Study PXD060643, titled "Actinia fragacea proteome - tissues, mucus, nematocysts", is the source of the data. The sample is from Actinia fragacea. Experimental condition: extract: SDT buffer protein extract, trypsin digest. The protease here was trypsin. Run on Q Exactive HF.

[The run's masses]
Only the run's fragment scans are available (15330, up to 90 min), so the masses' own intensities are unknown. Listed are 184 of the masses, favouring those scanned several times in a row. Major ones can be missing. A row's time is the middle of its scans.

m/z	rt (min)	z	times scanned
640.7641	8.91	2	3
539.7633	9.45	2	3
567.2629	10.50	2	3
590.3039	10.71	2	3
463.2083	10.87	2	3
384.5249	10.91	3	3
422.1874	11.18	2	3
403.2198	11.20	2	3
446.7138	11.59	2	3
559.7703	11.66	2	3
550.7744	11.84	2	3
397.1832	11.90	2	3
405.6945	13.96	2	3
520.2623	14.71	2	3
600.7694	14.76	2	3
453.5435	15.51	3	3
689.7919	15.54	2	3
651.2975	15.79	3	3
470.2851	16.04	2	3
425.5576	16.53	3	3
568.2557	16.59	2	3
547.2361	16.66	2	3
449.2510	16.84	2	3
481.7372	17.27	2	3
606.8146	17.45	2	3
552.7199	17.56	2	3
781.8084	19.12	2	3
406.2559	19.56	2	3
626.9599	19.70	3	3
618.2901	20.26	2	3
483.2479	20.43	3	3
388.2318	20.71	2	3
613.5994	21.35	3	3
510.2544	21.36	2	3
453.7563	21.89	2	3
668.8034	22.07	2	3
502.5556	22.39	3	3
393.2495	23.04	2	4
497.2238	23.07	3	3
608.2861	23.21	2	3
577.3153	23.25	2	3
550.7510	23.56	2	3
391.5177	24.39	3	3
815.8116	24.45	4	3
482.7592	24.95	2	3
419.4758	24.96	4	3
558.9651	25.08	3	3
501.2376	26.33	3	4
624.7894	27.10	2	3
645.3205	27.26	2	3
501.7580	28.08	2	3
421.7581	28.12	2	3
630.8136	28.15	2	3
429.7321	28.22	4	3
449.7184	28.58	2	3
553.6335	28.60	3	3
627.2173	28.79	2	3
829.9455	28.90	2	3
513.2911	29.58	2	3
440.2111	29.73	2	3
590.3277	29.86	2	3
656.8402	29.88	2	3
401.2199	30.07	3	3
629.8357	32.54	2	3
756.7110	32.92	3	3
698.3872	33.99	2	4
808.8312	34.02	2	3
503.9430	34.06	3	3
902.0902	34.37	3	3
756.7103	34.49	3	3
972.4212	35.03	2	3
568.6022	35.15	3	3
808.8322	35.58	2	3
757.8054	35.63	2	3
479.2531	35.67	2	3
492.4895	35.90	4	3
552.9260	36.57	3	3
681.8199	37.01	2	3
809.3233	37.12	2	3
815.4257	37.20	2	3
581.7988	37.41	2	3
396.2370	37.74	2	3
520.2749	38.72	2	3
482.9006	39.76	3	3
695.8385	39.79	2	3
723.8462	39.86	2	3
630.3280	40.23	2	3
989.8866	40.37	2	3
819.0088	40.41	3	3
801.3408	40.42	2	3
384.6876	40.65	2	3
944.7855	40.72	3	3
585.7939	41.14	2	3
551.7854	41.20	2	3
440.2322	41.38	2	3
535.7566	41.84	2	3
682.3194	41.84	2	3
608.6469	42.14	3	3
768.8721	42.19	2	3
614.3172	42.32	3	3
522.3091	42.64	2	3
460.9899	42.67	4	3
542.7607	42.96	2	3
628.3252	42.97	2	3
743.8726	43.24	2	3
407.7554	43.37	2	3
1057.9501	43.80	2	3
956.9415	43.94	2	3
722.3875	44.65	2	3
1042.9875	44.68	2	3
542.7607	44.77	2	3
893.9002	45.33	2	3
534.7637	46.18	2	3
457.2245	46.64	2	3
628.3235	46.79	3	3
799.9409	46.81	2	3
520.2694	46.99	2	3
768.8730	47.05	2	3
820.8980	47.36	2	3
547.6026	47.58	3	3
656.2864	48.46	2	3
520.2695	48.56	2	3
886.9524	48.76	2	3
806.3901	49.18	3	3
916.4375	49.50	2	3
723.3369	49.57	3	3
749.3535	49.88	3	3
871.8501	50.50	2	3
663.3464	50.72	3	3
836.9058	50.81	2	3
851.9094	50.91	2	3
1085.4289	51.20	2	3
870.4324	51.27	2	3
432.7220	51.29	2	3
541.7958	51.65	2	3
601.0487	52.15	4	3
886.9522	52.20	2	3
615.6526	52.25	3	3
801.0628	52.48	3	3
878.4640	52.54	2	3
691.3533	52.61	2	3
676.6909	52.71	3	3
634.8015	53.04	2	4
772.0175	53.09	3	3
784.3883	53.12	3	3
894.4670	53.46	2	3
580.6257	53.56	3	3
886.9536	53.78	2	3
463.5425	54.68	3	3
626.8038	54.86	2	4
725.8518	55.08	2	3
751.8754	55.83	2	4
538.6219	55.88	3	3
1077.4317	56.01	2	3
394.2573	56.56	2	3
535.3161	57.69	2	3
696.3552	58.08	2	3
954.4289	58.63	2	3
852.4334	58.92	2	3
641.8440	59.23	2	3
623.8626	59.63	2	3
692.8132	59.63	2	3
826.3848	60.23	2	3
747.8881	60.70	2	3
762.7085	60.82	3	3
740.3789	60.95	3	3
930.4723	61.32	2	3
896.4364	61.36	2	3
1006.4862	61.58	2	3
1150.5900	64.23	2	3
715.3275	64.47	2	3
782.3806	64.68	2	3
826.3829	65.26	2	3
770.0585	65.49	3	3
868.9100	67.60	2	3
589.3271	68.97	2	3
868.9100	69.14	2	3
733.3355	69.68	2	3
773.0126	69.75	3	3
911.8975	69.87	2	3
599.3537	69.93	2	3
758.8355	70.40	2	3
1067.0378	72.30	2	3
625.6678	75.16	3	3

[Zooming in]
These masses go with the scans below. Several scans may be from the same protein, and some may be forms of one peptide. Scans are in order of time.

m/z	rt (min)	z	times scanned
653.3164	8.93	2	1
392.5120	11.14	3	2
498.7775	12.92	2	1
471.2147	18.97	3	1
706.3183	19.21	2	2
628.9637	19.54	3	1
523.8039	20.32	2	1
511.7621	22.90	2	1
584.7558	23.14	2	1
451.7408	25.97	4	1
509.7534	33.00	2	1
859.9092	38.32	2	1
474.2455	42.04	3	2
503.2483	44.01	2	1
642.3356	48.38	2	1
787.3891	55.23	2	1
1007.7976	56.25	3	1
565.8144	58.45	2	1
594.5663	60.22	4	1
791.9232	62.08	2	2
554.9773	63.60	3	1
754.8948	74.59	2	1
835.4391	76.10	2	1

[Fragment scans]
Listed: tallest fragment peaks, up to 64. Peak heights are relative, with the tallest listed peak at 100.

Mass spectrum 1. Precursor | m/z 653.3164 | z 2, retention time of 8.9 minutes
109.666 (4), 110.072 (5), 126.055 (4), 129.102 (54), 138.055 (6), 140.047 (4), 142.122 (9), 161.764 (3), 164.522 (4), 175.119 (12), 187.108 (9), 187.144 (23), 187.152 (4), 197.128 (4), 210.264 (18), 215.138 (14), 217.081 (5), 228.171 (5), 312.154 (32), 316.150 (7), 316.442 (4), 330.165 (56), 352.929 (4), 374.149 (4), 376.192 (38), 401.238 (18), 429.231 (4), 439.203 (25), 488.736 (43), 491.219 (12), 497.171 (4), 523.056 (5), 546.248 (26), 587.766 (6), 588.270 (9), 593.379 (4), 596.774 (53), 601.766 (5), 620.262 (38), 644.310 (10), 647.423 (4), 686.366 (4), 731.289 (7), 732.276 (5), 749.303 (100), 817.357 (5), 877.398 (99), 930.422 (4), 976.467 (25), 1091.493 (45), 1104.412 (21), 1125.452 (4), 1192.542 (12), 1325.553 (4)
What each peak is:
m/z 175.119: y1
m/z 376.192: y3
m/z 491.219: y4
m/z 620.262: y5
m/z 749.303: y6
m/z 877.398: y7
m/z 439.203: y7^2
m/z 976.467: y8
m/z 488.736: y8^2
m/z 1091.493: y9
m/z 546.248: y9^2
m/z 1192.542: y10
m/z 596.774: y10^2
m/z 215.138: b2
m/z 330.165: b3
m/z 429.231: b4
m/z 686.366: b6
m/z 731.289: y6-H2O
m/z 732.276: y6-NH3
m/z 587.766: y10-H2O^2
m/z 197.128: b2-H2O
m/z 312.154: b3-H2O
m/z 187.144: a2
m/z 401.238: a4
m/z 644.310: precursor-H2O^2
m/z 217.081: int. TD
m/z 228.171: int. VK
m/z 316.150: int. TDV
m/z 588.270: y10-H2O^2 M+1
Best hit: ITDVKEEDSNR, 0.99
From: Uncharacterized protein LOC116286621 (LOC116286621, A0A6P8GZW3, Actinia tenebrosa)

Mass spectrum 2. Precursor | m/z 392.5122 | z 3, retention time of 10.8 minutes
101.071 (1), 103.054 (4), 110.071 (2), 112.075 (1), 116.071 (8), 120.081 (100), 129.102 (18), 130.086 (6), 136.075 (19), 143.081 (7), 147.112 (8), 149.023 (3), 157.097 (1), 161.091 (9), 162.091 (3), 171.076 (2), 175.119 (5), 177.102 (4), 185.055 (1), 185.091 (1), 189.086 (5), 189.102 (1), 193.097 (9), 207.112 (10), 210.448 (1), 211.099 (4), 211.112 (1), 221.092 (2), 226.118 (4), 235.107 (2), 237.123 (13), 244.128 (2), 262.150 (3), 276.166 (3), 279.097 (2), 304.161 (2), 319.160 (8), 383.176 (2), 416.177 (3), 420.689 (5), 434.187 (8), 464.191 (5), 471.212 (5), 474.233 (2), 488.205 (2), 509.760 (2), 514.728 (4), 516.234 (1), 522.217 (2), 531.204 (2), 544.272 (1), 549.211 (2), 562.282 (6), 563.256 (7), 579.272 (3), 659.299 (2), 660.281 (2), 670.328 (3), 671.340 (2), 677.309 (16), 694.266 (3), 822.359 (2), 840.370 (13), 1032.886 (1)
What each peak is:
m/z 147.112: y1
m/z 319.160: y3
m/z 434.187: y4
m/z 562.282: y5
m/z 677.309: y6
m/z 840.370: y7
m/z 420.689: y7^2
m/z 471.212: y8^2
m/z 514.728: y9^2
m/z 235.107: b2
m/z 129.102: y1-H2O
m/z 130.086: y1-NH3
m/z 244.128: y2-H2O
m/z 416.177: y4-H2O
m/z 544.272: y5-H2O
m/z 659.299: y6-H2O
m/z 660.281: y6-NH3
m/z 822.359: y7-H2O
m/z 207.112: a2
m/z 161.091: int. ST-CO
m/z 171.076: int. ST-H2O
m/z 189.086: int. ST
m/z 279.097: int. YD
m/z 522.217: int. YDKD
m/z 120.081: immonium F
m/z 136.075: immonium Y
Best hit: FSTYDKDGDK, 0.99
From: Uncharacterized protein LOC116294288 (LOC116294288, A0A6P8HYH3, Actinia tenebrosa)

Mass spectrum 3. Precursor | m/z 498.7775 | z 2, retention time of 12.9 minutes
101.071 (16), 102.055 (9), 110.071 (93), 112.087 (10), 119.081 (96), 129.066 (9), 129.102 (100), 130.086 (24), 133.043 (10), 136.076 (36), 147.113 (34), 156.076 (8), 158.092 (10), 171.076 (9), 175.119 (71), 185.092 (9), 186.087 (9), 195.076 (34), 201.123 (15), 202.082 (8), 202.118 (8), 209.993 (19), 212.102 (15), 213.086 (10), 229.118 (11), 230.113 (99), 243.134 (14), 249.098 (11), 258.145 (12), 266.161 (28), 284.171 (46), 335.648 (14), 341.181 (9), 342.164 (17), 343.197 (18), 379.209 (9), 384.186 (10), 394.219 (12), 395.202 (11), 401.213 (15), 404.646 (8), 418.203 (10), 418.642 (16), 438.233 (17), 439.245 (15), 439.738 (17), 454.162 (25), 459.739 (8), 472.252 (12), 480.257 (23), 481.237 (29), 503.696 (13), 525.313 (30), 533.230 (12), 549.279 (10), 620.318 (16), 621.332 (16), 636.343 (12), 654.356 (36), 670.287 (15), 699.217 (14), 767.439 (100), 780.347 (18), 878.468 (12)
What each peak is:
m/z 147.113: y1
m/z 284.171: y2
m/z 525.313: y4
m/z 654.356: y5
m/z 767.439: y6
m/z 230.113: b2
m/z 343.197: b3
m/z 129.102: y1-H2O
m/z 130.086: y1-NH3
m/z 266.161: y2-H2O
m/z 394.219: y3-H2O
m/z 395.202: y3-NH3
m/z 636.343: y5-H2O
m/z 878.468: y7-NH3
m/z 439.245: y7-H2O^2
m/z 439.738: y7-NH3^2
m/z 212.102: b2-H2O
m/z 213.086: b2-NH3
m/z 202.118: a2
m/z 379.209: int. LQH
m/z 101.071: immonium Q
m/z 102.055: immonium E
m/z 110.071: immonium H
Best hit: TQLELQHK, 0.99
From: a variant or close relative of Alpha-N-acetylglucosaminidase (LOC116304740, A0A6P8IWN3, Actinia tenebrosa)

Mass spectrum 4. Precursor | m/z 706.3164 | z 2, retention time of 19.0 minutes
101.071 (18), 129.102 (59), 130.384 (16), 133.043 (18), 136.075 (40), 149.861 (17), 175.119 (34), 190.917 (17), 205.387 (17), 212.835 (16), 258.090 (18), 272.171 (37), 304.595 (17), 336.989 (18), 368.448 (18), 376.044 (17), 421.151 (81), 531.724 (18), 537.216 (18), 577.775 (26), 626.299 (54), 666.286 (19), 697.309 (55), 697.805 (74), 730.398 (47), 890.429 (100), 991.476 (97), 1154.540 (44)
What each peak is:
m/z 175.119: y1
m/z 272.171: y2
m/z 730.398: y6
m/z 890.429: y7
m/z 991.476: y8
m/z 1154.540: y9
m/z 577.775: y9^2
m/z 626.299: y10^2
m/z 258.090: b2
m/z 421.151: b3
m/z 133.043: a1
m/z 697.309: precursor-H2O^2
m/z 697.805: precursor-NH3^2
m/z 136.075: immonium Y
Best hit: C(+57.02)PYTC(+57.02)GLC(+57.02)KPR, 0.99
From: Uncharacterized protein LOC116287298 isoform X1 (LOC116287298, A0A6P8H078, Actinia tenebrosa)

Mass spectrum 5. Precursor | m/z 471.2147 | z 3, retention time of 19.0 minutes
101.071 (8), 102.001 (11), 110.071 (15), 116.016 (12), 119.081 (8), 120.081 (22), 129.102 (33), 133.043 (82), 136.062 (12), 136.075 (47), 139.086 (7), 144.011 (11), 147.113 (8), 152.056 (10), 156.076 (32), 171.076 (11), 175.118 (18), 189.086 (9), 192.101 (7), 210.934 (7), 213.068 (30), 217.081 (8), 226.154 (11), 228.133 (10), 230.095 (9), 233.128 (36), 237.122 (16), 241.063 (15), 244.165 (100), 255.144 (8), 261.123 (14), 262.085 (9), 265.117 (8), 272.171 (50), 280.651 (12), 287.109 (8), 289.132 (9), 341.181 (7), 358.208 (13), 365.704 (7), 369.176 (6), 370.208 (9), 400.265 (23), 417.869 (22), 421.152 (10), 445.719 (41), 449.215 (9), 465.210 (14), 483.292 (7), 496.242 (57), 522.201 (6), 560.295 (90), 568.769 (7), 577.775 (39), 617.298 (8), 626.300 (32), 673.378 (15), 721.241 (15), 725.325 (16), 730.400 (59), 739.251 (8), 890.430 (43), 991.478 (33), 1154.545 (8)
The same neutral mass as scan 4, in a different charge state and at about the same time. The peaks in common include scan 4's y1, y2, y6, y7, y8, y9, y9^2 and y10^2.
What each peak is:
m/z 175.118: y1
m/z 272.171: y2
m/z 400.265: y3
m/z 560.295: y4
m/z 280.651: y4^2
m/z 673.378: y5
m/z 730.400: y6
m/z 365.704: y6^2
m/z 890.430: y7
m/z 445.719: y7^2
m/z 991.478: y8
m/z 496.242: y8^2
m/z 1154.545: y9
m/z 577.775: y9^2
m/z 626.300: y10^2
m/z 417.869: y10^3
m/z 421.152: b3
m/z 522.201: b4
m/z 739.251: b6
m/z 255.144: y2-NH3
m/z 568.769: y9-H2O^2
m/z 617.298: y10-H2O^2
m/z 721.241: b6-H2O
m/z 133.043: a1
m/z 230.095: a2
m/z 465.210: precursor-H2O^3
m/z 226.154: int. KP
m/z 233.128: int. PY-CO
m/z 237.122: int. YT-CO
m/z 261.123: int. PY
m/z 262.085: int. TC(+57.02)
m/z 265.117: int. YT
m/z 289.132: int. C(+57.02)K
m/z 136.075: immonium Y
Best hit: C(+57.02)PYTC(+57.02)GLC(+57.02)KPR, 0.99
From: Uncharacterized protein LOC116287298 isoform X1 (LOC116287298, A0A6P8H078, Actinia tenebrosa)

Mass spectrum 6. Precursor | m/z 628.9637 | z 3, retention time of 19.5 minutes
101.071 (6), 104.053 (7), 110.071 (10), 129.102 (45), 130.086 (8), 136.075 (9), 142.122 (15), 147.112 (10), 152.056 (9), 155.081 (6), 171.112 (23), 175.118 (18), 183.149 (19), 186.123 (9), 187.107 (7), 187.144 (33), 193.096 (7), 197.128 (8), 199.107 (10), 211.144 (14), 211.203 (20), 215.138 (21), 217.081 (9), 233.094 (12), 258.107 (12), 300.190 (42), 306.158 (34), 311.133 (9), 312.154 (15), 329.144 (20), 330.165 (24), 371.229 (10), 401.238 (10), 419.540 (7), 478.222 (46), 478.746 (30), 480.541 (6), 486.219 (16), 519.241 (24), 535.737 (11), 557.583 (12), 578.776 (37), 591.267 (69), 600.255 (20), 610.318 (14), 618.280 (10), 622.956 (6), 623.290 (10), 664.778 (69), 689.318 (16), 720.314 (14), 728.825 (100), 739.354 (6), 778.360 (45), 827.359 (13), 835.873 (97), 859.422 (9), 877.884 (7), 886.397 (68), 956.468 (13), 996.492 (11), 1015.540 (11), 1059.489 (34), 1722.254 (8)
Relative to scan 1, the neutral mass is about 579.25 Da heavier. The peaks in common include scan 1's b2, b3 and y1. Moved by the same mass, divided by the ion's charge: scan 1's y7^2 to 728.825 (y11^2 here), y8^2 to 778.360 (y12^2 here), y9^2 to 835.873 (y13^2 here), y10^2 to 886.397 (y14^2 here).
What each peak is:
m/z 175.118: y1
m/z 306.158: y2
m/z 478.222: y7^2
m/z 535.737: y8^2
m/z 600.255: y9^2
m/z 664.778: y10^2
m/z 728.825: y11^2
m/z 778.360: y12^2
m/z 519.241: y12^3
m/z 835.873: y13^2
m/z 557.583: y13^3
m/z 886.397: y14^2
m/z 591.267: y14^3
m/z 215.138: b2
m/z 330.165: b3
m/z 720.314: y11-NH3^2
m/z 827.359: y13-NH3^2
m/z 877.884: y14-NH3^2
m/z 197.128: b2-H2O
m/z 312.154: b3-H2O
m/z 187.144: a2
m/z 622.956: precursor-H2O^3
m/z 623.290: precursor-NH3^3
m/z 217.081: int. TD
m/z 104.053: immonium M
m/z 136.075: immonium Y
Best hit: ITDVKEEDSNRYEMR, 0.99
From: Uncharacterized protein LOC116286621 (LOC116286621, A0A6P8GZW3, Actinia tenebrosa)

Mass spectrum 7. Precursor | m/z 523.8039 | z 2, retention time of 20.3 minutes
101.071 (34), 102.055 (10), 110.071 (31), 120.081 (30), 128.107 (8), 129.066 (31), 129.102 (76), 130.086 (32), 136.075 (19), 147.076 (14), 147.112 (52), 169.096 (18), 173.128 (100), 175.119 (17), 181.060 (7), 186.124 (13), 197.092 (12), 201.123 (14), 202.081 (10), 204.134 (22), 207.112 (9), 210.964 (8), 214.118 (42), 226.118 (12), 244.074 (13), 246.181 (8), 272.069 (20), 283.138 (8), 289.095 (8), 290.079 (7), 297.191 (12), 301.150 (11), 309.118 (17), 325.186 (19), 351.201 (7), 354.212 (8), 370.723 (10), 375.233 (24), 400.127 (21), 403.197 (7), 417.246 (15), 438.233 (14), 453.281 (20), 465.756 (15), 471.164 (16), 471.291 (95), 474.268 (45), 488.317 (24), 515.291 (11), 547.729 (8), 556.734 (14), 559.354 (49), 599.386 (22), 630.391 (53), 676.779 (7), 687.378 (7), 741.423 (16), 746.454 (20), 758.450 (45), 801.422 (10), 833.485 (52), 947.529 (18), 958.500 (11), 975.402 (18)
What each peak is:
m/z 147.112: y1
m/z 246.181: y2
m/z 471.291: y5
m/z 599.386: y6
m/z 746.454: y7
m/z 833.485: y8
m/z 417.246: y8^2
m/z 947.529: y9
m/z 474.268: y9^2
m/z 214.118: b2
m/z 301.150: b3
m/z 801.422: b8
m/z 129.102: y1-H2O
m/z 130.086: y1-NH3
m/z 465.756: y9-NH3^2
m/z 197.092: b2-NH3
m/z 283.138: b3-H2O
m/z 186.124: a2
m/z 515.291: precursor-NH3^2
m/z 226.118: int. PGA
m/z 325.186: int. PGAV
m/z 354.212: int. KPGA
m/z 120.081: immonium F
Best hit: VNSFKPGAVK, 0.99
From: Myophilin-like isoform X1 (LOC116302598, A0A6P8IMJ4, Actinia tenebrosa)

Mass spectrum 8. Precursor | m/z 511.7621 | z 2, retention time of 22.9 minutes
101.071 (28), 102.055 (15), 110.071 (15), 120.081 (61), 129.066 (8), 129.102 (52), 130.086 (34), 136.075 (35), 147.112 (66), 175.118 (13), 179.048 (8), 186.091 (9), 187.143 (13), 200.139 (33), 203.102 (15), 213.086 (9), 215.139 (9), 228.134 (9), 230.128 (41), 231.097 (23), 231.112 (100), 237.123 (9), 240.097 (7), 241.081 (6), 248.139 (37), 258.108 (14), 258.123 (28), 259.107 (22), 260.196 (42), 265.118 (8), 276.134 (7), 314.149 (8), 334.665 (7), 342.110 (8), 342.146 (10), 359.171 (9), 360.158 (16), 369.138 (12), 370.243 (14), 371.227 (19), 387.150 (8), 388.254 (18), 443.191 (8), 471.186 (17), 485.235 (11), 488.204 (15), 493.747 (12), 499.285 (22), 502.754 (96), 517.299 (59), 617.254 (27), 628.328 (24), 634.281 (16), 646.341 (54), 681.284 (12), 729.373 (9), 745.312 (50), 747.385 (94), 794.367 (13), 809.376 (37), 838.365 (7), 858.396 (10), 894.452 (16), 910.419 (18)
What each peak is:
m/z 147.112: y1
m/z 260.196: y2
m/z 388.254: y3
m/z 517.299: y4
m/z 646.341: y5
m/z 747.385: y6
m/z 894.452: y7
m/z 276.134: b2
m/z 129.102: y1-H2O
m/z 130.086: y1-NH3
m/z 370.243: y3-H2O
m/z 371.227: y3-NH3
m/z 499.285: y4-H2O
m/z 628.328: y5-H2O
m/z 729.373: y6-H2O
m/z 258.123: b2-H2O
m/z 259.107: b2-NH3
m/z 359.171: b3-H2O
m/z 360.158: b3-NH3
m/z 617.254: b5-H2O
m/z 745.312: b6-H2O
m/z 858.396: b7-H2O
m/z 101.071: a1
m/z 248.139: a2
m/z 502.754: precursor-H2O^2
m/z 203.102: int. TE-CO
m/z 213.086: int. TE-H2O
m/z 231.097: int. TE
m/z 240.097: int. EQ-H2O
m/z 258.108: int. EQ
m/z 369.138: int. EEQ-H2O
m/z 387.150: int. EEQ
m/z 102.055: immonium E
m/z 120.081: immonium F
Best hit: QFTEEQLK, 0.99
From: Myophilin-like isoform X1 (LOC116302598, A0A6P8IMJ4, Actinia tenebrosa)

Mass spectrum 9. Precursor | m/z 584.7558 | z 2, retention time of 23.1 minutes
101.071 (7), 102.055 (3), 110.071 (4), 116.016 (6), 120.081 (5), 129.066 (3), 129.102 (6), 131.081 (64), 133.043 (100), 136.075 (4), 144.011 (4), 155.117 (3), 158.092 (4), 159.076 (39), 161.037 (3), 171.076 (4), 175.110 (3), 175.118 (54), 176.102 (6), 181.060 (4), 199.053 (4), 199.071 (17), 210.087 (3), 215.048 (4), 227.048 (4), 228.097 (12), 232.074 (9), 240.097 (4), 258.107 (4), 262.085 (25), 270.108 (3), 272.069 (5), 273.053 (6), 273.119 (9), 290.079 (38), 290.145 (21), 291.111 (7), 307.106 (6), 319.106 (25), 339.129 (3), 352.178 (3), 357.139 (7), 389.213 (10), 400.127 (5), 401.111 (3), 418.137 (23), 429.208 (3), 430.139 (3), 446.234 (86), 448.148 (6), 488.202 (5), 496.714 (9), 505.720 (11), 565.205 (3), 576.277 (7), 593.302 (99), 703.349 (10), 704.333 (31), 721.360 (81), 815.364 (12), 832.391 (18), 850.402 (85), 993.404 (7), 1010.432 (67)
What each peak is:
m/z 175.118: y1
m/z 290.145: y2
m/z 389.213: y3
m/z 446.234: y4
m/z 593.302: y5
m/z 721.360: y6
m/z 850.402: y7
m/z 1010.432: y8
m/z 505.720: y8^2
m/z 159.076: b2
m/z 319.106: b3
m/z 448.148: b4
m/z 158.092: y1-NH3
m/z 273.119: y2-NH3
m/z 429.208: y4-NH3
m/z 576.277: y5-NH3
m/z 703.349: y6-H2O
m/z 704.333: y6-NH3
m/z 352.178: y6-H2O^2
m/z 832.391: y7-H2O
m/z 993.404: y8-NH3
m/z 496.714: y8-H2O^2
m/z 430.139: b4-H2O
m/z 131.081: a2
m/z 291.111: a3
m/z 232.074: int. AC(+57.02)
m/z 240.097: int. EQ-H2O
m/z 258.107: int. EQ
m/z 262.085: int. C(+57.02)E-CO
m/z 272.069: int. C(+57.02)E-H2O
m/z 290.079: int. C(+57.02)E
m/z 400.127: int. C(+57.02)EQ-H2O
m/z 418.137: int. C(+57.02)EQ
m/z 565.205: int. C(+57.02)EQF
m/z 101.071: immonium Q
m/z 102.055: immonium E
m/z 120.081: immonium F
m/z 133.043: immonium C(cam)
Best hit: SAC(+57.02)EQFGVDR, 0.99
From: Myophilin-like isoform X1 (LOC116302598, A0A6P8IMJ4, Actinia tenebrosa)

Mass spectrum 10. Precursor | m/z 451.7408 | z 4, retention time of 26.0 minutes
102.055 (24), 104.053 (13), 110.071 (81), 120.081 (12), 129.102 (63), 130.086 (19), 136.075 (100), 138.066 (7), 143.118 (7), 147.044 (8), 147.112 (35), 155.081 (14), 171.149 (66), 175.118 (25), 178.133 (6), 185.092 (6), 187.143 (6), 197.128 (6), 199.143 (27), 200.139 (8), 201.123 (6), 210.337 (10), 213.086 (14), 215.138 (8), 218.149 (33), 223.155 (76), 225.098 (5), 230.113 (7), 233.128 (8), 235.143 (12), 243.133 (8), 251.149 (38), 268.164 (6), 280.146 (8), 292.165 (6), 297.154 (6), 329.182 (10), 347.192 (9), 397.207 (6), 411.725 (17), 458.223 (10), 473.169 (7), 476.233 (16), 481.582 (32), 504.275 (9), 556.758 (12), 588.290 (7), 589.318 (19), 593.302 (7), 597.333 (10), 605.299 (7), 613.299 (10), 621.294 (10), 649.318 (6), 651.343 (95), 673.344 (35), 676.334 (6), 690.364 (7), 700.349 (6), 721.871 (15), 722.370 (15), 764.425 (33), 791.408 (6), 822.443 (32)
What each peak is:
m/z 147.112: y1
m/z 218.149: y2
m/z 597.333: y5
m/z 822.443: y7
m/z 411.725: y7^2
m/z 588.290: y10^2
m/z 673.344: y12^2
m/z 721.871: y13^2
m/z 481.582: y13^3
m/z 199.143: b2
m/z 129.102: y1-H2O
m/z 130.086: y1-NH3
m/z 200.139: y2-H2O
m/z 201.123: y2-NH3
m/z 171.149: a2
m/z 155.081: int. PG
m/z 215.138: int. LE-CO
m/z 225.098: int. SH
m/z 243.133: int. LE
m/z 268.164: int. PGL
m/z 397.207: int. PGLE
m/z 605.299: int. PQHEL
m/z 621.294: int. PGLESH
m/z 676.334: int. PQHELA
m/z 102.055: immonium E
m/z 110.071: immonium H
m/z 136.075: immonium Y
m/z 722.370: y13^2 M+1
Best hit: VVYPGLESHPQHELAK, 0.98
From: cystathionine gamma-lyase (LOC116290948, A0A6P8HG42, Actinia tenebrosa)

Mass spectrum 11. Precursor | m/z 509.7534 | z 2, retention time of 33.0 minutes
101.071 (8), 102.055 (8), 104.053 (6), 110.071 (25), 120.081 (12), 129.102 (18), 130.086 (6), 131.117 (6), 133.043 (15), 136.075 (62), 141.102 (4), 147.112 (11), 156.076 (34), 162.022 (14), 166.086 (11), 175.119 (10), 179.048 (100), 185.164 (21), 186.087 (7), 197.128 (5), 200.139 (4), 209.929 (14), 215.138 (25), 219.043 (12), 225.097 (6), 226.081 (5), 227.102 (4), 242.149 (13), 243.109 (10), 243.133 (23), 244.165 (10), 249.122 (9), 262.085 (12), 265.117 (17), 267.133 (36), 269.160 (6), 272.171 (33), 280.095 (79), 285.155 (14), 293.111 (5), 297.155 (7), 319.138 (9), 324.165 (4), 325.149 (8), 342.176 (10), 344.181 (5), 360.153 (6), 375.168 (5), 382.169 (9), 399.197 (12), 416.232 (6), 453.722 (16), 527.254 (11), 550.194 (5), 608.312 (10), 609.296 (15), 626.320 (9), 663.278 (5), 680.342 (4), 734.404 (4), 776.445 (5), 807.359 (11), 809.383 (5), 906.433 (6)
What each peak is:
m/z 179.048: y1
m/z 280.095: y2
m/z 243.109: b2
m/z 342.176: b3
m/z 399.197: b4
m/z 527.254: b5
m/z 626.320: b6
m/z 262.085: y2-H2O
m/z 375.168: y3-H2O
m/z 225.097: b2-H2O
m/z 226.081: b2-NH3
m/z 324.165: b3-H2O
m/z 325.149: b3-NH3
m/z 382.169: b4-NH3
m/z 608.312: b6-H2O
m/z 609.296: b6-NH3
m/z 101.071: a1
m/z 285.155: int. VGQ
m/z 133.043: immonium C(cam)
Best hit: QNVGQVITC(+57.02), 0.99
From: Myophilin-like isoform X1 (LOC116302598, A0A6P8IMJ4, Actinia tenebrosa)

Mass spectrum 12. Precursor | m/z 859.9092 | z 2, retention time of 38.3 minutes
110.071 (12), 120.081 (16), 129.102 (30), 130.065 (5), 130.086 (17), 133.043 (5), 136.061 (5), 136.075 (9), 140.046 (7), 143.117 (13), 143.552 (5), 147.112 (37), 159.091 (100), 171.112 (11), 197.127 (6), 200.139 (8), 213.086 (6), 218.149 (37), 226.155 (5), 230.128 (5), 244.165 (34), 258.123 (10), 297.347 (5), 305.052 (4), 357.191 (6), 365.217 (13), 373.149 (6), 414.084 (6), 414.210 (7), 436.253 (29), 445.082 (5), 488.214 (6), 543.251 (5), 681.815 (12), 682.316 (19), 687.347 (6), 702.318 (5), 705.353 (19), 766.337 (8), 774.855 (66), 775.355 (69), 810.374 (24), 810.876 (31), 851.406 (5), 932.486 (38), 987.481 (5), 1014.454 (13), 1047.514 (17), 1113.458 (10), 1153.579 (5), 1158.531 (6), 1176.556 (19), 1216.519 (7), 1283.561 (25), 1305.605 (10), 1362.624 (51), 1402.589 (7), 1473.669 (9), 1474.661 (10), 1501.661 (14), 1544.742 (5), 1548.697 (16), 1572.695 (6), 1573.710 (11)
What each peak is:
m/z 147.112: y1
m/z 218.149: y2
m/z 365.217: y3
m/z 436.253: y4
m/z 705.353: y7
m/z 932.486: y9
m/z 1047.514: y10
m/z 1176.556: y11
m/z 1305.605: y12
m/z 1362.624: y13
m/z 681.815: y13^2
m/z 1548.697: y14
m/z 774.855: y14^2
m/z 810.374: y15^2
m/z 171.112: b2
m/z 357.191: b3
m/z 414.210: b4
m/z 543.251: b5
m/z 1014.454: b9
m/z 1283.561: b12
m/z 1501.661: b14
m/z 1572.695: b15
m/z 129.102: y1-H2O
m/z 130.086: y1-NH3
m/z 200.139: y2-H2O
m/z 687.347: y7-H2O
m/z 766.337: y14-NH3^2
m/z 143.117: a2
m/z 1473.669: a14
m/z 230.128: int. AW-CO
m/z 258.123: int. AW
m/z 373.149: int. WGE
m/z 488.214: int. PGDAF
m/z 120.081: immonium F
m/z 159.091: immonium W
m/z 682.316: y13^2 M+1
m/z 775.355: y14^2 M+1
m/z 810.876: y15^2 M+1
m/z 1474.661: a14 M+1
m/z 1573.710: b15 M+1
Best hit: VAWGEEDARPGDAFAK, 0.99
From: Myophilin-like isoform X1 (LOC116302598, A0A6P8IMJ4, Actinia tenebrosa)

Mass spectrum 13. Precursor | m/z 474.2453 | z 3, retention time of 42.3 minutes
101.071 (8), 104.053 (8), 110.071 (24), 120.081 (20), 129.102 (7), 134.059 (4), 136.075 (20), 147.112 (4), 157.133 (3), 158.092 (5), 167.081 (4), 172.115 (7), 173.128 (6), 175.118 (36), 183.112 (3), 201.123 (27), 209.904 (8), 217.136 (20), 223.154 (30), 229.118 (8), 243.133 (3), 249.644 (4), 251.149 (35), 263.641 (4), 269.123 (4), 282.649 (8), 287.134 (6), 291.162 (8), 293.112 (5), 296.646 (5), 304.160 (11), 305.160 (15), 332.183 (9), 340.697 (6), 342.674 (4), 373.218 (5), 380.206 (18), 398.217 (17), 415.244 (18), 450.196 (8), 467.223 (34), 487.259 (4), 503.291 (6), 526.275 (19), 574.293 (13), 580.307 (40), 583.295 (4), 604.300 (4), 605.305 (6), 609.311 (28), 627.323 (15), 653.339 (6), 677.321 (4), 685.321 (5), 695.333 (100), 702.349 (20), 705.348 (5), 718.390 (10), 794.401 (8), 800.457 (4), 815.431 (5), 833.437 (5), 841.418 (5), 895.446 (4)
What each peak is:
m/z 175.118: y1
m/z 304.160: y2
m/z 467.223: y3
m/z 580.307: y4
m/z 695.333: y5
m/z 794.401: y6
m/z 895.446: y7
m/z 251.149: b2
m/z 398.217: b3
m/z 526.275: b4
m/z 263.641: b4^2
m/z 627.323: b5
m/z 841.418: b7
m/z 158.092: y1-NH3
m/z 287.134: y2-NH3
m/z 450.196: y3-NH3
m/z 677.321: y5-H2O
m/z 380.206: b3-H2O
m/z 609.311: b5-H2O
m/z 305.160: b5-H2O^2
m/z 223.154: a2
m/z 173.128: int. TV-CO
m/z 183.112: int. TV-H2O
m/z 201.123: int. TV
m/z 229.118: int. DL
m/z 293.112: int. YE
m/z 101.071: immonium Q
m/z 110.071: immonium H
m/z 120.081: immonium F
m/z 136.075: immonium Y
Best hit: HIFQTVDLYER, 0.99
From: Myophilin-like isoform X1 (LOC116302598, A0A6P8IMJ4, Actinia tenebrosa)

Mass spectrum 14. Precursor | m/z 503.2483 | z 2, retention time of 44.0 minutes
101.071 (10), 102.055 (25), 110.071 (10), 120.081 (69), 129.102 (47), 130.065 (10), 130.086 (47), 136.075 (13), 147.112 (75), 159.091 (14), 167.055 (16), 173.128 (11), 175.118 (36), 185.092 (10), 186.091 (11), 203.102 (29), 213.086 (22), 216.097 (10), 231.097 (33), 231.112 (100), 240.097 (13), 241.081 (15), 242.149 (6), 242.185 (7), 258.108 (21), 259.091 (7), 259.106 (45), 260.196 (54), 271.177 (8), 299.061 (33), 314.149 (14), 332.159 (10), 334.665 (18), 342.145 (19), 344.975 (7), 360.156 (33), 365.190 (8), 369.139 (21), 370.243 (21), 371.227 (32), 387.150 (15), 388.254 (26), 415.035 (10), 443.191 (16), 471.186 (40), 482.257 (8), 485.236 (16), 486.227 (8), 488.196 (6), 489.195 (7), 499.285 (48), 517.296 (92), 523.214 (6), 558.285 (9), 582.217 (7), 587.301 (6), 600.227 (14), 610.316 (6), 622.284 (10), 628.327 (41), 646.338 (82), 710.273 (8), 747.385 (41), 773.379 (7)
Against scan 8, the neutral mass is about 17.03 Da lighter. Recurring here: scan 8's y1, y2, y3, y4, y5 and y6. Moved by the same mass: that scan's b2 to 259.106.
What each peak is:
m/z 147.112: y1
m/z 260.196: y2
m/z 388.254: y3
m/z 517.296: y4
m/z 646.338: y5
m/z 747.385: y6
m/z 259.106: b2
m/z 360.156: b3
m/z 489.195: b4
m/z 129.102: y1-H2O
m/z 130.086: y1-NH3
m/z 242.185: y2-H2O
m/z 370.243: y3-H2O
m/z 371.227: y3-NH3
m/z 499.285: y4-H2O
m/z 628.327: y5-H2O
m/z 365.190: y6-H2O^2
m/z 342.145: b3-H2O
m/z 471.186: b4-H2O
m/z 600.227: b5-H2O
m/z 231.112: a2
m/z 332.159: a3
m/z 203.102: int. TE-CO
m/z 213.086: int. TE-H2O
m/z 231.097: int. TE
m/z 240.097: int. EQ-H2O
m/z 241.081: int. EE-H2O
m/z 242.149: int. QL
m/z 258.108: int. EQ
m/z 259.091: int. EE
m/z 369.139: int. EEQ-H2O
m/z 387.150: int. EEQ
m/z 488.196: int. TEEQ
m/z 101.071: immonium Q
m/z 102.055: immonium E
m/z 120.081: immonium F
Best hit: (-17.03)-QFTEEQLK, 0.99
From: Myophilin-like isoform X1 (LOC116302598, A0A6P8IMJ4, Actinia tenebrosa)

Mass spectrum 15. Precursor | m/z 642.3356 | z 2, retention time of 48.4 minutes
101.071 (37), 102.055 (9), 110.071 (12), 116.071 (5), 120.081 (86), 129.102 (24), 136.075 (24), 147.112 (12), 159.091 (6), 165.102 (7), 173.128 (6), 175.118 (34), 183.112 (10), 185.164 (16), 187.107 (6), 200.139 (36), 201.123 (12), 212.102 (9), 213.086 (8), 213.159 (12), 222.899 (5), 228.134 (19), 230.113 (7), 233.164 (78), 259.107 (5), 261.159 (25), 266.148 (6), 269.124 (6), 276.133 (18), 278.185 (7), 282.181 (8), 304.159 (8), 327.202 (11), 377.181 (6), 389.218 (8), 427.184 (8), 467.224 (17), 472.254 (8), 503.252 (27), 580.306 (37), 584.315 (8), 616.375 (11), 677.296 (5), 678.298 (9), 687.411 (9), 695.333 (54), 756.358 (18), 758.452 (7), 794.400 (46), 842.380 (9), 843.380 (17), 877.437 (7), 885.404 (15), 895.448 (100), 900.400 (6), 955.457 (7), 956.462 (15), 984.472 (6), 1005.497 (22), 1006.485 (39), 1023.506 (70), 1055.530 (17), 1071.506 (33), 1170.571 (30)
Against scan 13, the neutral mass is about 137.06 Da lighter. Shared peaks include scan 13's y1, y2, y3, y4, y5, y6 and y7. Moved by the same mass: that scan's b3 to 261.159 (b2 here), b4 to 389.218 (b3 here).
What each peak is:
m/z 175.118: y1
m/z 304.159: y2
m/z 467.224: y3
m/z 580.306: y4
m/z 695.333: y5
m/z 794.400: y6
m/z 895.448: y7
m/z 1023.506: y8
m/z 1170.571: y9
m/z 261.159: b2
m/z 389.218: b3
m/z 877.437: y7-H2O
m/z 1005.497: y8-H2O
m/z 1006.485: y8-NH3
m/z 503.252: y8-H2O^2
m/z 472.254: b4-H2O
m/z 233.164: a2
m/z 173.128: int. TV-CO
m/z 183.112: int. TV-H2O
m/z 201.123: int. TV
m/z 212.102: int. QT-H2O
m/z 230.113: int. QT
m/z 276.133: int. FQ
m/z 377.181: int. FQT
m/z 101.071: immonium Q
m/z 102.055: immonium E
m/z 120.081: immonium F
m/z 136.075: immonium Y
Best hit: IFQTVDLYER, 0.99
From: Myophilin-like isoform X1 (LOC116302598, A0A6P8IMJ4, Actinia tenebrosa)

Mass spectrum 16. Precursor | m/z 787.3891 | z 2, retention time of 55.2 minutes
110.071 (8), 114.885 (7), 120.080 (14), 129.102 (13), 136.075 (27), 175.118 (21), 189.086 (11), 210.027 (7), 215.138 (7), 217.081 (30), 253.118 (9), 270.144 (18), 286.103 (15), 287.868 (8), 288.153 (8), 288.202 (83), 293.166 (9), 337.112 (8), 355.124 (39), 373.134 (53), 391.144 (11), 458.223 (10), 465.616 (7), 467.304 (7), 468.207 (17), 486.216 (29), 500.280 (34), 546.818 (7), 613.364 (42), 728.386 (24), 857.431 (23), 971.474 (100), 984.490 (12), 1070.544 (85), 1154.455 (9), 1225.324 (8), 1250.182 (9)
What each peak is:
m/z 175.118: y1
m/z 288.202: y2
m/z 500.280: y4
m/z 613.364: y5
m/z 728.386: y6
m/z 857.431: y7
m/z 971.474: y8
m/z 1070.544: y9
m/z 217.081: b2
m/z 391.144: b4
m/z 286.103: b3-H2O
m/z 373.134: b4-H2O
m/z 486.216: b5-H2O
m/z 189.086: a2
m/z 270.144: int. SSI-H2O
m/z 288.153: int. SSI
Best hit: DTSSIVNEDLPDIR, 0.99
From: Adhesive plaque matrix protein 2-like (LOC116300819, A0A6P8IG08, Actinia tenebrosa)

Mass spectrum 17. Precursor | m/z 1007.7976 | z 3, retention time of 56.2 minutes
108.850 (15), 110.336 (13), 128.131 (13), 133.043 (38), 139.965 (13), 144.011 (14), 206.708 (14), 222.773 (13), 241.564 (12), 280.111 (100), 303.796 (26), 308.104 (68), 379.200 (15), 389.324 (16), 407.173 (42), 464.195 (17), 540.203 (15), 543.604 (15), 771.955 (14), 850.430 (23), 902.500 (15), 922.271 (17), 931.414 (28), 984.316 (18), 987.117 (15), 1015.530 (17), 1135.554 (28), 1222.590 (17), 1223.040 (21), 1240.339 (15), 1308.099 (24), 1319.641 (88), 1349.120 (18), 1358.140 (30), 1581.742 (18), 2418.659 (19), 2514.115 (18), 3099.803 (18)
What each peak is:
m/z 850.430: y7
m/z 1135.554: y10
m/z 1222.590: y11
m/z 1319.641: y12
m/z 1223.040: y21^2
m/z 1308.099: y23^2
m/z 308.104: b2
m/z 407.173: b3
m/z 464.195: b4
m/z 1349.120: y24-NH3^2
m/z 133.043: a1
m/z 280.111: a2
Best hit: C(+57.02)FVGINSNYKEETC(+57.02)PSGLDTC(+57.02)SLLEK, 0.90
From: Uncharacterized protein LOC116307022 (LOC116307022, A0A6P8J0N4, Actinia tenebrosa)

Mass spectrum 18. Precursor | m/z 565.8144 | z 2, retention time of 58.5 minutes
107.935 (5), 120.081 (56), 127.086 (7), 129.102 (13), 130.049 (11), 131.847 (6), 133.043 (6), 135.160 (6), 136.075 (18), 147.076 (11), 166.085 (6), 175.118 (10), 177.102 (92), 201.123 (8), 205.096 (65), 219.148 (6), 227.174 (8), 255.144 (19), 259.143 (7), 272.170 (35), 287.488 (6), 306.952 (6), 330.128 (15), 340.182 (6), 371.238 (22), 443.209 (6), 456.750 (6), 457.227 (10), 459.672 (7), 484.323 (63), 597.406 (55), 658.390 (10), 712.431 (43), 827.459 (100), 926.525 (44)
What each peak is:
m/z 175.118: y1
m/z 272.170: y2
m/z 371.238: y3
m/z 484.323: y4
m/z 597.406: y5
m/z 712.431: y6
m/z 827.459: y7
m/z 926.525: y8
m/z 205.096: b2
m/z 255.144: y2-NH3
m/z 177.102: a2
m/z 227.174: int. II
m/z 330.128: int. VDD
m/z 443.209: int. VDDI
m/z 457.227: int. DDII
m/z 120.081: immonium F
Best hit: GFVDDIIVPR, 0.99
From: Propionyl-CoA carboxylase beta chain, mitochondrial (LOC116286817, A0A6P8H929, Actinia tenebrosa)

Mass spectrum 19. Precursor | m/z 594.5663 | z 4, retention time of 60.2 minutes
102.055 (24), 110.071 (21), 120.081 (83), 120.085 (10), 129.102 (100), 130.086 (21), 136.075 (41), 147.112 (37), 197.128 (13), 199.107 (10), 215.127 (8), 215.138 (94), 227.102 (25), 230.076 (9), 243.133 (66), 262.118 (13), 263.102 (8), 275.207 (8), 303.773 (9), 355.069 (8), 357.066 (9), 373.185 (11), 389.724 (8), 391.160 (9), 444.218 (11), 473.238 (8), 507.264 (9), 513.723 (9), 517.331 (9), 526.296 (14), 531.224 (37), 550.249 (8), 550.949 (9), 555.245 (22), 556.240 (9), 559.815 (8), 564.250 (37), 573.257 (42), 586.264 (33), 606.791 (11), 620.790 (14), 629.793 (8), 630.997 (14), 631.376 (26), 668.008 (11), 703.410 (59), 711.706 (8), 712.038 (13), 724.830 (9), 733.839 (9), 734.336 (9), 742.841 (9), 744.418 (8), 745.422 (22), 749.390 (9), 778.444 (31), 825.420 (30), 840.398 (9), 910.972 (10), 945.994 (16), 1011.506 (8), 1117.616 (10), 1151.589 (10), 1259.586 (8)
What each peak is:
m/z 147.112: y1
m/z 703.410: y6
m/z 526.296: y9^2
m/z 825.420: y14^2
m/z 945.994: y17^2
m/z 630.997: y17^3
m/z 711.706: y19^3
m/z 243.133: b2
m/z 129.102: y1-H2O
m/z 130.086: y1-NH3
m/z 215.138: a2
m/z 373.185: int. PFQ
m/z 391.160: int. AFDG
m/z 102.055: immonium E
m/z 110.071: immonium H
m/z 120.081: immonium F
m/z 136.075: immonium Y
m/z 712.038: y19^3 M+1
Best hit: IELEAGIHQAFDGYKPFQALK, 0.90
From: Uncharacterized protein LOC116305028 (LOC116305028, A0A6P8IUU8, Actinia tenebrosa)

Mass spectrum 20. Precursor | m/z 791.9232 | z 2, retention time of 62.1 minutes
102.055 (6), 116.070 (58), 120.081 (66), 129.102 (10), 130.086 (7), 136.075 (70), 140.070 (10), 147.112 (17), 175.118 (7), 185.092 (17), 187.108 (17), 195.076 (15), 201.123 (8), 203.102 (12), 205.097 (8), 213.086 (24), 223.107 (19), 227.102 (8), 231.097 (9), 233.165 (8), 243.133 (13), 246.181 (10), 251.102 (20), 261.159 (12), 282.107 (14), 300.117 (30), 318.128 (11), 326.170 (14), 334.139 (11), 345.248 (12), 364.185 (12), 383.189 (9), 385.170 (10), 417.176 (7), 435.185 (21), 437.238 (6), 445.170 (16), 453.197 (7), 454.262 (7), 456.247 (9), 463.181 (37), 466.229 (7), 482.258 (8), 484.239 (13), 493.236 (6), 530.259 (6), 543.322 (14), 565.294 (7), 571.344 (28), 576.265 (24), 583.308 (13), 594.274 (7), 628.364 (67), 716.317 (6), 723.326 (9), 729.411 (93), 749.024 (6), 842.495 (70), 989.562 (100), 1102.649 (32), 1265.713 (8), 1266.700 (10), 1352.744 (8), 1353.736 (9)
What each peak is: nothing assigned
Best hit: none found

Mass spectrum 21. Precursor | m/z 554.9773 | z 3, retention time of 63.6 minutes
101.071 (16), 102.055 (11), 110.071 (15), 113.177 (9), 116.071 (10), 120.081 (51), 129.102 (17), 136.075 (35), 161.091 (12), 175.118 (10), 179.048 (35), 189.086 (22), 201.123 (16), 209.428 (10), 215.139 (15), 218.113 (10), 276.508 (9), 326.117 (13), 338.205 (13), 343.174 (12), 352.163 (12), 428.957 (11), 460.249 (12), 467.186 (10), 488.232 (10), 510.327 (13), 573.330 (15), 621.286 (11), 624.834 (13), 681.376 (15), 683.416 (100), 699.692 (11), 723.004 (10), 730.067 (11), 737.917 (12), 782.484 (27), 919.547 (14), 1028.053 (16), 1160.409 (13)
What each peak is:
m/z 175.118: y1
m/z 683.416: y6
m/z 782.484: y7
m/z 919.547: y8
m/z 624.834: y11^2
m/z 681.376: y12^2
m/z 737.917: y13^2
m/z 189.086: b2
m/z 161.091: a2
m/z 467.186: int. DDVH
m/z 110.071: immonium H
Best hit: TSLLDDVHVPAINIR, 0.99
From: U4/U6.U5 tri-snRNP-associated protein 1-like (LOC116297973, A0A6P8I2V2, Actinia tenebrosa)

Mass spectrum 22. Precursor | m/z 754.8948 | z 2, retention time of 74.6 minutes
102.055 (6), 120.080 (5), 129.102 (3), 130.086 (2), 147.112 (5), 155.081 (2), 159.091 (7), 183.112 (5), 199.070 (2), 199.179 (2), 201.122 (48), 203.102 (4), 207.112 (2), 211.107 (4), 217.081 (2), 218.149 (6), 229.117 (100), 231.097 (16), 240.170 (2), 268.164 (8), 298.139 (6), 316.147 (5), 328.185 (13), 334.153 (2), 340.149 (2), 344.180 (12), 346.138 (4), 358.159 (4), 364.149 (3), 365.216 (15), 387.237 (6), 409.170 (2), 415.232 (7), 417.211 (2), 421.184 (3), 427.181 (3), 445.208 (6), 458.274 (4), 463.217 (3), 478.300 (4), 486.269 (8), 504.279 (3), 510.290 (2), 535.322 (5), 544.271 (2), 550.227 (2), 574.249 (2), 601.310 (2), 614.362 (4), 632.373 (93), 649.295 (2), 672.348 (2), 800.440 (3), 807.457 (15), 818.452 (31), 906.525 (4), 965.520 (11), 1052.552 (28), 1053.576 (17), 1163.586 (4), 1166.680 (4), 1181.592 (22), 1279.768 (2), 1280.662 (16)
What each peak is:
m/z 147.112: y1
m/z 218.149: y2
m/z 365.216: y3
m/z 478.300: y4
m/z 535.322: y5
m/z 632.373: y6
m/z 818.452: y7
m/z 965.520: y8
m/z 1052.552: y9
m/z 1181.592: y10
m/z 1280.662: y11
m/z 229.117: b2
m/z 328.185: b3
m/z 129.102: y1-H2O
m/z 130.086: y1-NH3
m/z 1163.586: y10-H2O
m/z 211.107: b2-H2O
m/z 201.122: a2
m/z 155.081: int. PG
m/z 199.070: int. ES-H2O
m/z 217.081: int. ES
m/z 268.164: int. PGL
m/z 298.139: int. VES-H2O
m/z 316.147: int. VES
m/z 334.153: int. FW
m/z 340.149: int. EVE-H2O
m/z 346.138: int. ESF-H2O
m/z 358.159: int. EVE
m/z 364.149: int. ESF
m/z 415.232: int. PGLF
m/z 421.184: int. SFW
m/z 463.217: int. VESF
m/z 486.269: int. PGLFA
m/z 550.227: int. ESFW
m/z 102.055: immonium E
m/z 120.080: immonium F
m/z 159.091: immonium W
Best hit: VEVESFWPGLFAK, 0.99
From: Large ribosomal subunit protein P1 (LOC116286508, A0A6P8H8Z8, Actinia tenebrosa)

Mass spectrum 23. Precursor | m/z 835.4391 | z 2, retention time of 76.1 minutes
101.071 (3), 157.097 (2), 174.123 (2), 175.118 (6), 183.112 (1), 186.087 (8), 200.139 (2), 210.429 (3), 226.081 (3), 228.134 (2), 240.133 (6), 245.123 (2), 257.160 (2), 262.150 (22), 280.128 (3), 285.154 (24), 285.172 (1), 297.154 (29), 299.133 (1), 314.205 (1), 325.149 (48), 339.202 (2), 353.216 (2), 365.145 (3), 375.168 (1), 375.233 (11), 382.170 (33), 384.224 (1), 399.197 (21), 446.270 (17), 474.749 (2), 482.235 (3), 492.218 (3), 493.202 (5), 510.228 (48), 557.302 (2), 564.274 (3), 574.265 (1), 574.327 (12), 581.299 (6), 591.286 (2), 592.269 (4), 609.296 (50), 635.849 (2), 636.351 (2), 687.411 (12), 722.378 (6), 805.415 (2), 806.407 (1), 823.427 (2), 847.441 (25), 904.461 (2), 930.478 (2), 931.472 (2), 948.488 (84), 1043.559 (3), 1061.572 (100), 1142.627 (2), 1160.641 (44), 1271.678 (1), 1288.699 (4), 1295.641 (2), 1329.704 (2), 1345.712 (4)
What each peak is:
m/z 175.118: y1
m/z 262.150: y2
m/z 375.233: y3
m/z 446.270: y4
m/z 574.327: y5
m/z 687.411: y6
m/z 847.441: y7
m/z 948.488: y8
m/z 474.749: y8^2
m/z 1061.572: y9
m/z 1160.641: y10
m/z 1288.699: y11
m/z 1345.712: y12
m/z 226.081: b2
m/z 325.149: b3
m/z 382.170: b4
m/z 510.228: b5
m/z 609.296: b6
m/z 722.378: b7
m/z 823.427: b8
m/z 1295.641: b12
m/z 245.123: y2-NH3
m/z 557.302: y5-NH3
m/z 930.478: y8-H2O
m/z 1043.559: y9-H2O
m/z 1142.627: y10-H2O
m/z 1271.678: y11-NH3
m/z 635.849: y11-H2O^2
m/z 365.145: b4-NH3
m/z 492.218: b5-H2O
m/z 493.202: b5-NH3
m/z 591.286: b6-H2O
m/z 592.269: b6-NH3
m/z 805.415: b8-H2O
m/z 806.407: b8-NH3
m/z 297.154: a3
m/z 482.235: a5
m/z 581.299: a6
m/z 157.097: int. VG
m/z 186.087: int. GQ
m/z 200.139: int. QV-CO
m/z 228.134: int. QV
m/z 285.154: int. VGQ
m/z 314.205: int. VIT
m/z 375.168: int. ITC(+57.02)
m/z 384.224: int. VGQV
m/z 399.197: int. NVGQ
m/z 101.071: immonium Q
m/z 636.351: y11-H2O^2 M+1
Best hit: (-17.03)-QNVGQVITC(+57.02)LQALSR, 0.99
From: Myophilin-like isoform X1 (LOC116302598, A0A6P8IMJ4, Actinia tenebrosa)

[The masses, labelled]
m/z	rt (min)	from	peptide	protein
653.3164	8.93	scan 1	ITDVKEEDSNR	Uncharacterized protein LOC116286621 (A0A6P8GZW3)
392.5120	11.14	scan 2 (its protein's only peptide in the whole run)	FSTYDKDGDK	Uncharacterized protein LOC116294288 (A0A6P8HYH3) (rests on one peptide)
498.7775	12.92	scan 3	TQLELQHK	a variant or close relative of Alpha-N-acetylglucosaminidase (A0A6P8IWN3)
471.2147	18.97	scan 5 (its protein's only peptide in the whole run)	C(+57.02)PYTC(+57.02)GLC(+57.02)KPR	Uncharacterized protein LOC116287298 isoform X1 (A0A6P8H078) (rests on one peptide)
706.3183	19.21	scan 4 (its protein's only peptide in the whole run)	C(+57.02)PYTC(+57.02)GLC(+57.02)KPR	Uncharacterized protein LOC116287298 isoform X1 (A0A6P8H078) (rests on one peptide)
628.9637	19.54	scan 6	ITDVKEEDSNRYEMR	Uncharacterized protein LOC116286621 (A0A6P8GZW3)
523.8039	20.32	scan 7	VNSFKPGAVK	Myophilin-like isoform X1 (A0A6P8IMJ4)
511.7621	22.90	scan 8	QFTEEQLK	Myophilin-like isoform X1 (A0A6P8IMJ4)
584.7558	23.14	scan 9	SAC(+57.02)EQFGVDR	Myophilin-like isoform X1 (A0A6P8IMJ4)
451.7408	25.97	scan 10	VVYPGLESHPQHELAK	cystathionine gamma-lyase (A0A6P8HG42)
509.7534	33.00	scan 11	QNVGQVITC(+57.02)	Myophilin-like isoform X1 (A0A6P8IMJ4)
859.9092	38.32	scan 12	VAWGEEDARPGDAFAK	Myophilin-like isoform X1 (A0A6P8IMJ4)
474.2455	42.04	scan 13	HIFQTVDLYER	Myophilin-like isoform X1 (A0A6P8IMJ4)
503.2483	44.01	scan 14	(-17.03)-QFTEEQLK	Myophilin-like isoform X1 (A0A6P8IMJ4)
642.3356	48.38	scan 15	IFQTVDLYER	Myophilin-like isoform X1 (A0A6P8IMJ4)
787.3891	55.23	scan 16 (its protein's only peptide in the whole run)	DTSSIVNEDLPDIR	Adhesive plaque matrix protein 2-like (A0A6P8IG08) (rests on one peptide)
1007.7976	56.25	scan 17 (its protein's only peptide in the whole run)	C(+57.02)FVGINSNYKEETC(+57.02)PSGLDTC(+57.02)SLLEK	Uncharacterized protein LOC116307022 (A0A6P8J0N4) (rests on one peptide)
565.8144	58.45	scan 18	GFVDDIIVPR	Propionyl-CoA carboxylase beta chain, mitochondrial (A0A6P8H929)
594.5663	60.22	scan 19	IELEAGIHQAFDGYKPFQALK	Uncharacterized protein LOC116305028 (A0A6P8IUU8)
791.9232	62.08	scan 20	no label	-
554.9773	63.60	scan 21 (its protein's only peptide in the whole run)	TSLLDDVHVPAINIR	U4/U6.U5 tri-snRNP-associated protein 1-like (A0A6P8I2V2) (rests on one peptide)
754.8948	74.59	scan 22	VEVESFWPGLFAK	Large ribosomal subunit protein P1 (A0A6P8H8Z8)
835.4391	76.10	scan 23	(-17.03)-QNVGQVITC(+57.02)LQALSR	Myophilin-like isoform X1 (A0A6P8IMJ4)

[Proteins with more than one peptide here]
- Scans 1 and 6: 2 peptides of Uncharacterized protein LOC116286621 (LOC116286621, A0A6P8GZW3, Actinia tenebrosa). These scans cover residues 110-124 of its 279 residues.
- Scans 7, 8, 9, 11, 12, 13, 14, 15 and 23: 8 peptides of Myophilin-like isoform X1 (LOC116302598, A0A6P8IMJ4, Actinia tenebrosa). These scans cover residues 42-57, 69-78, 98-107, 109-134 and 157-164 of its 171 residues.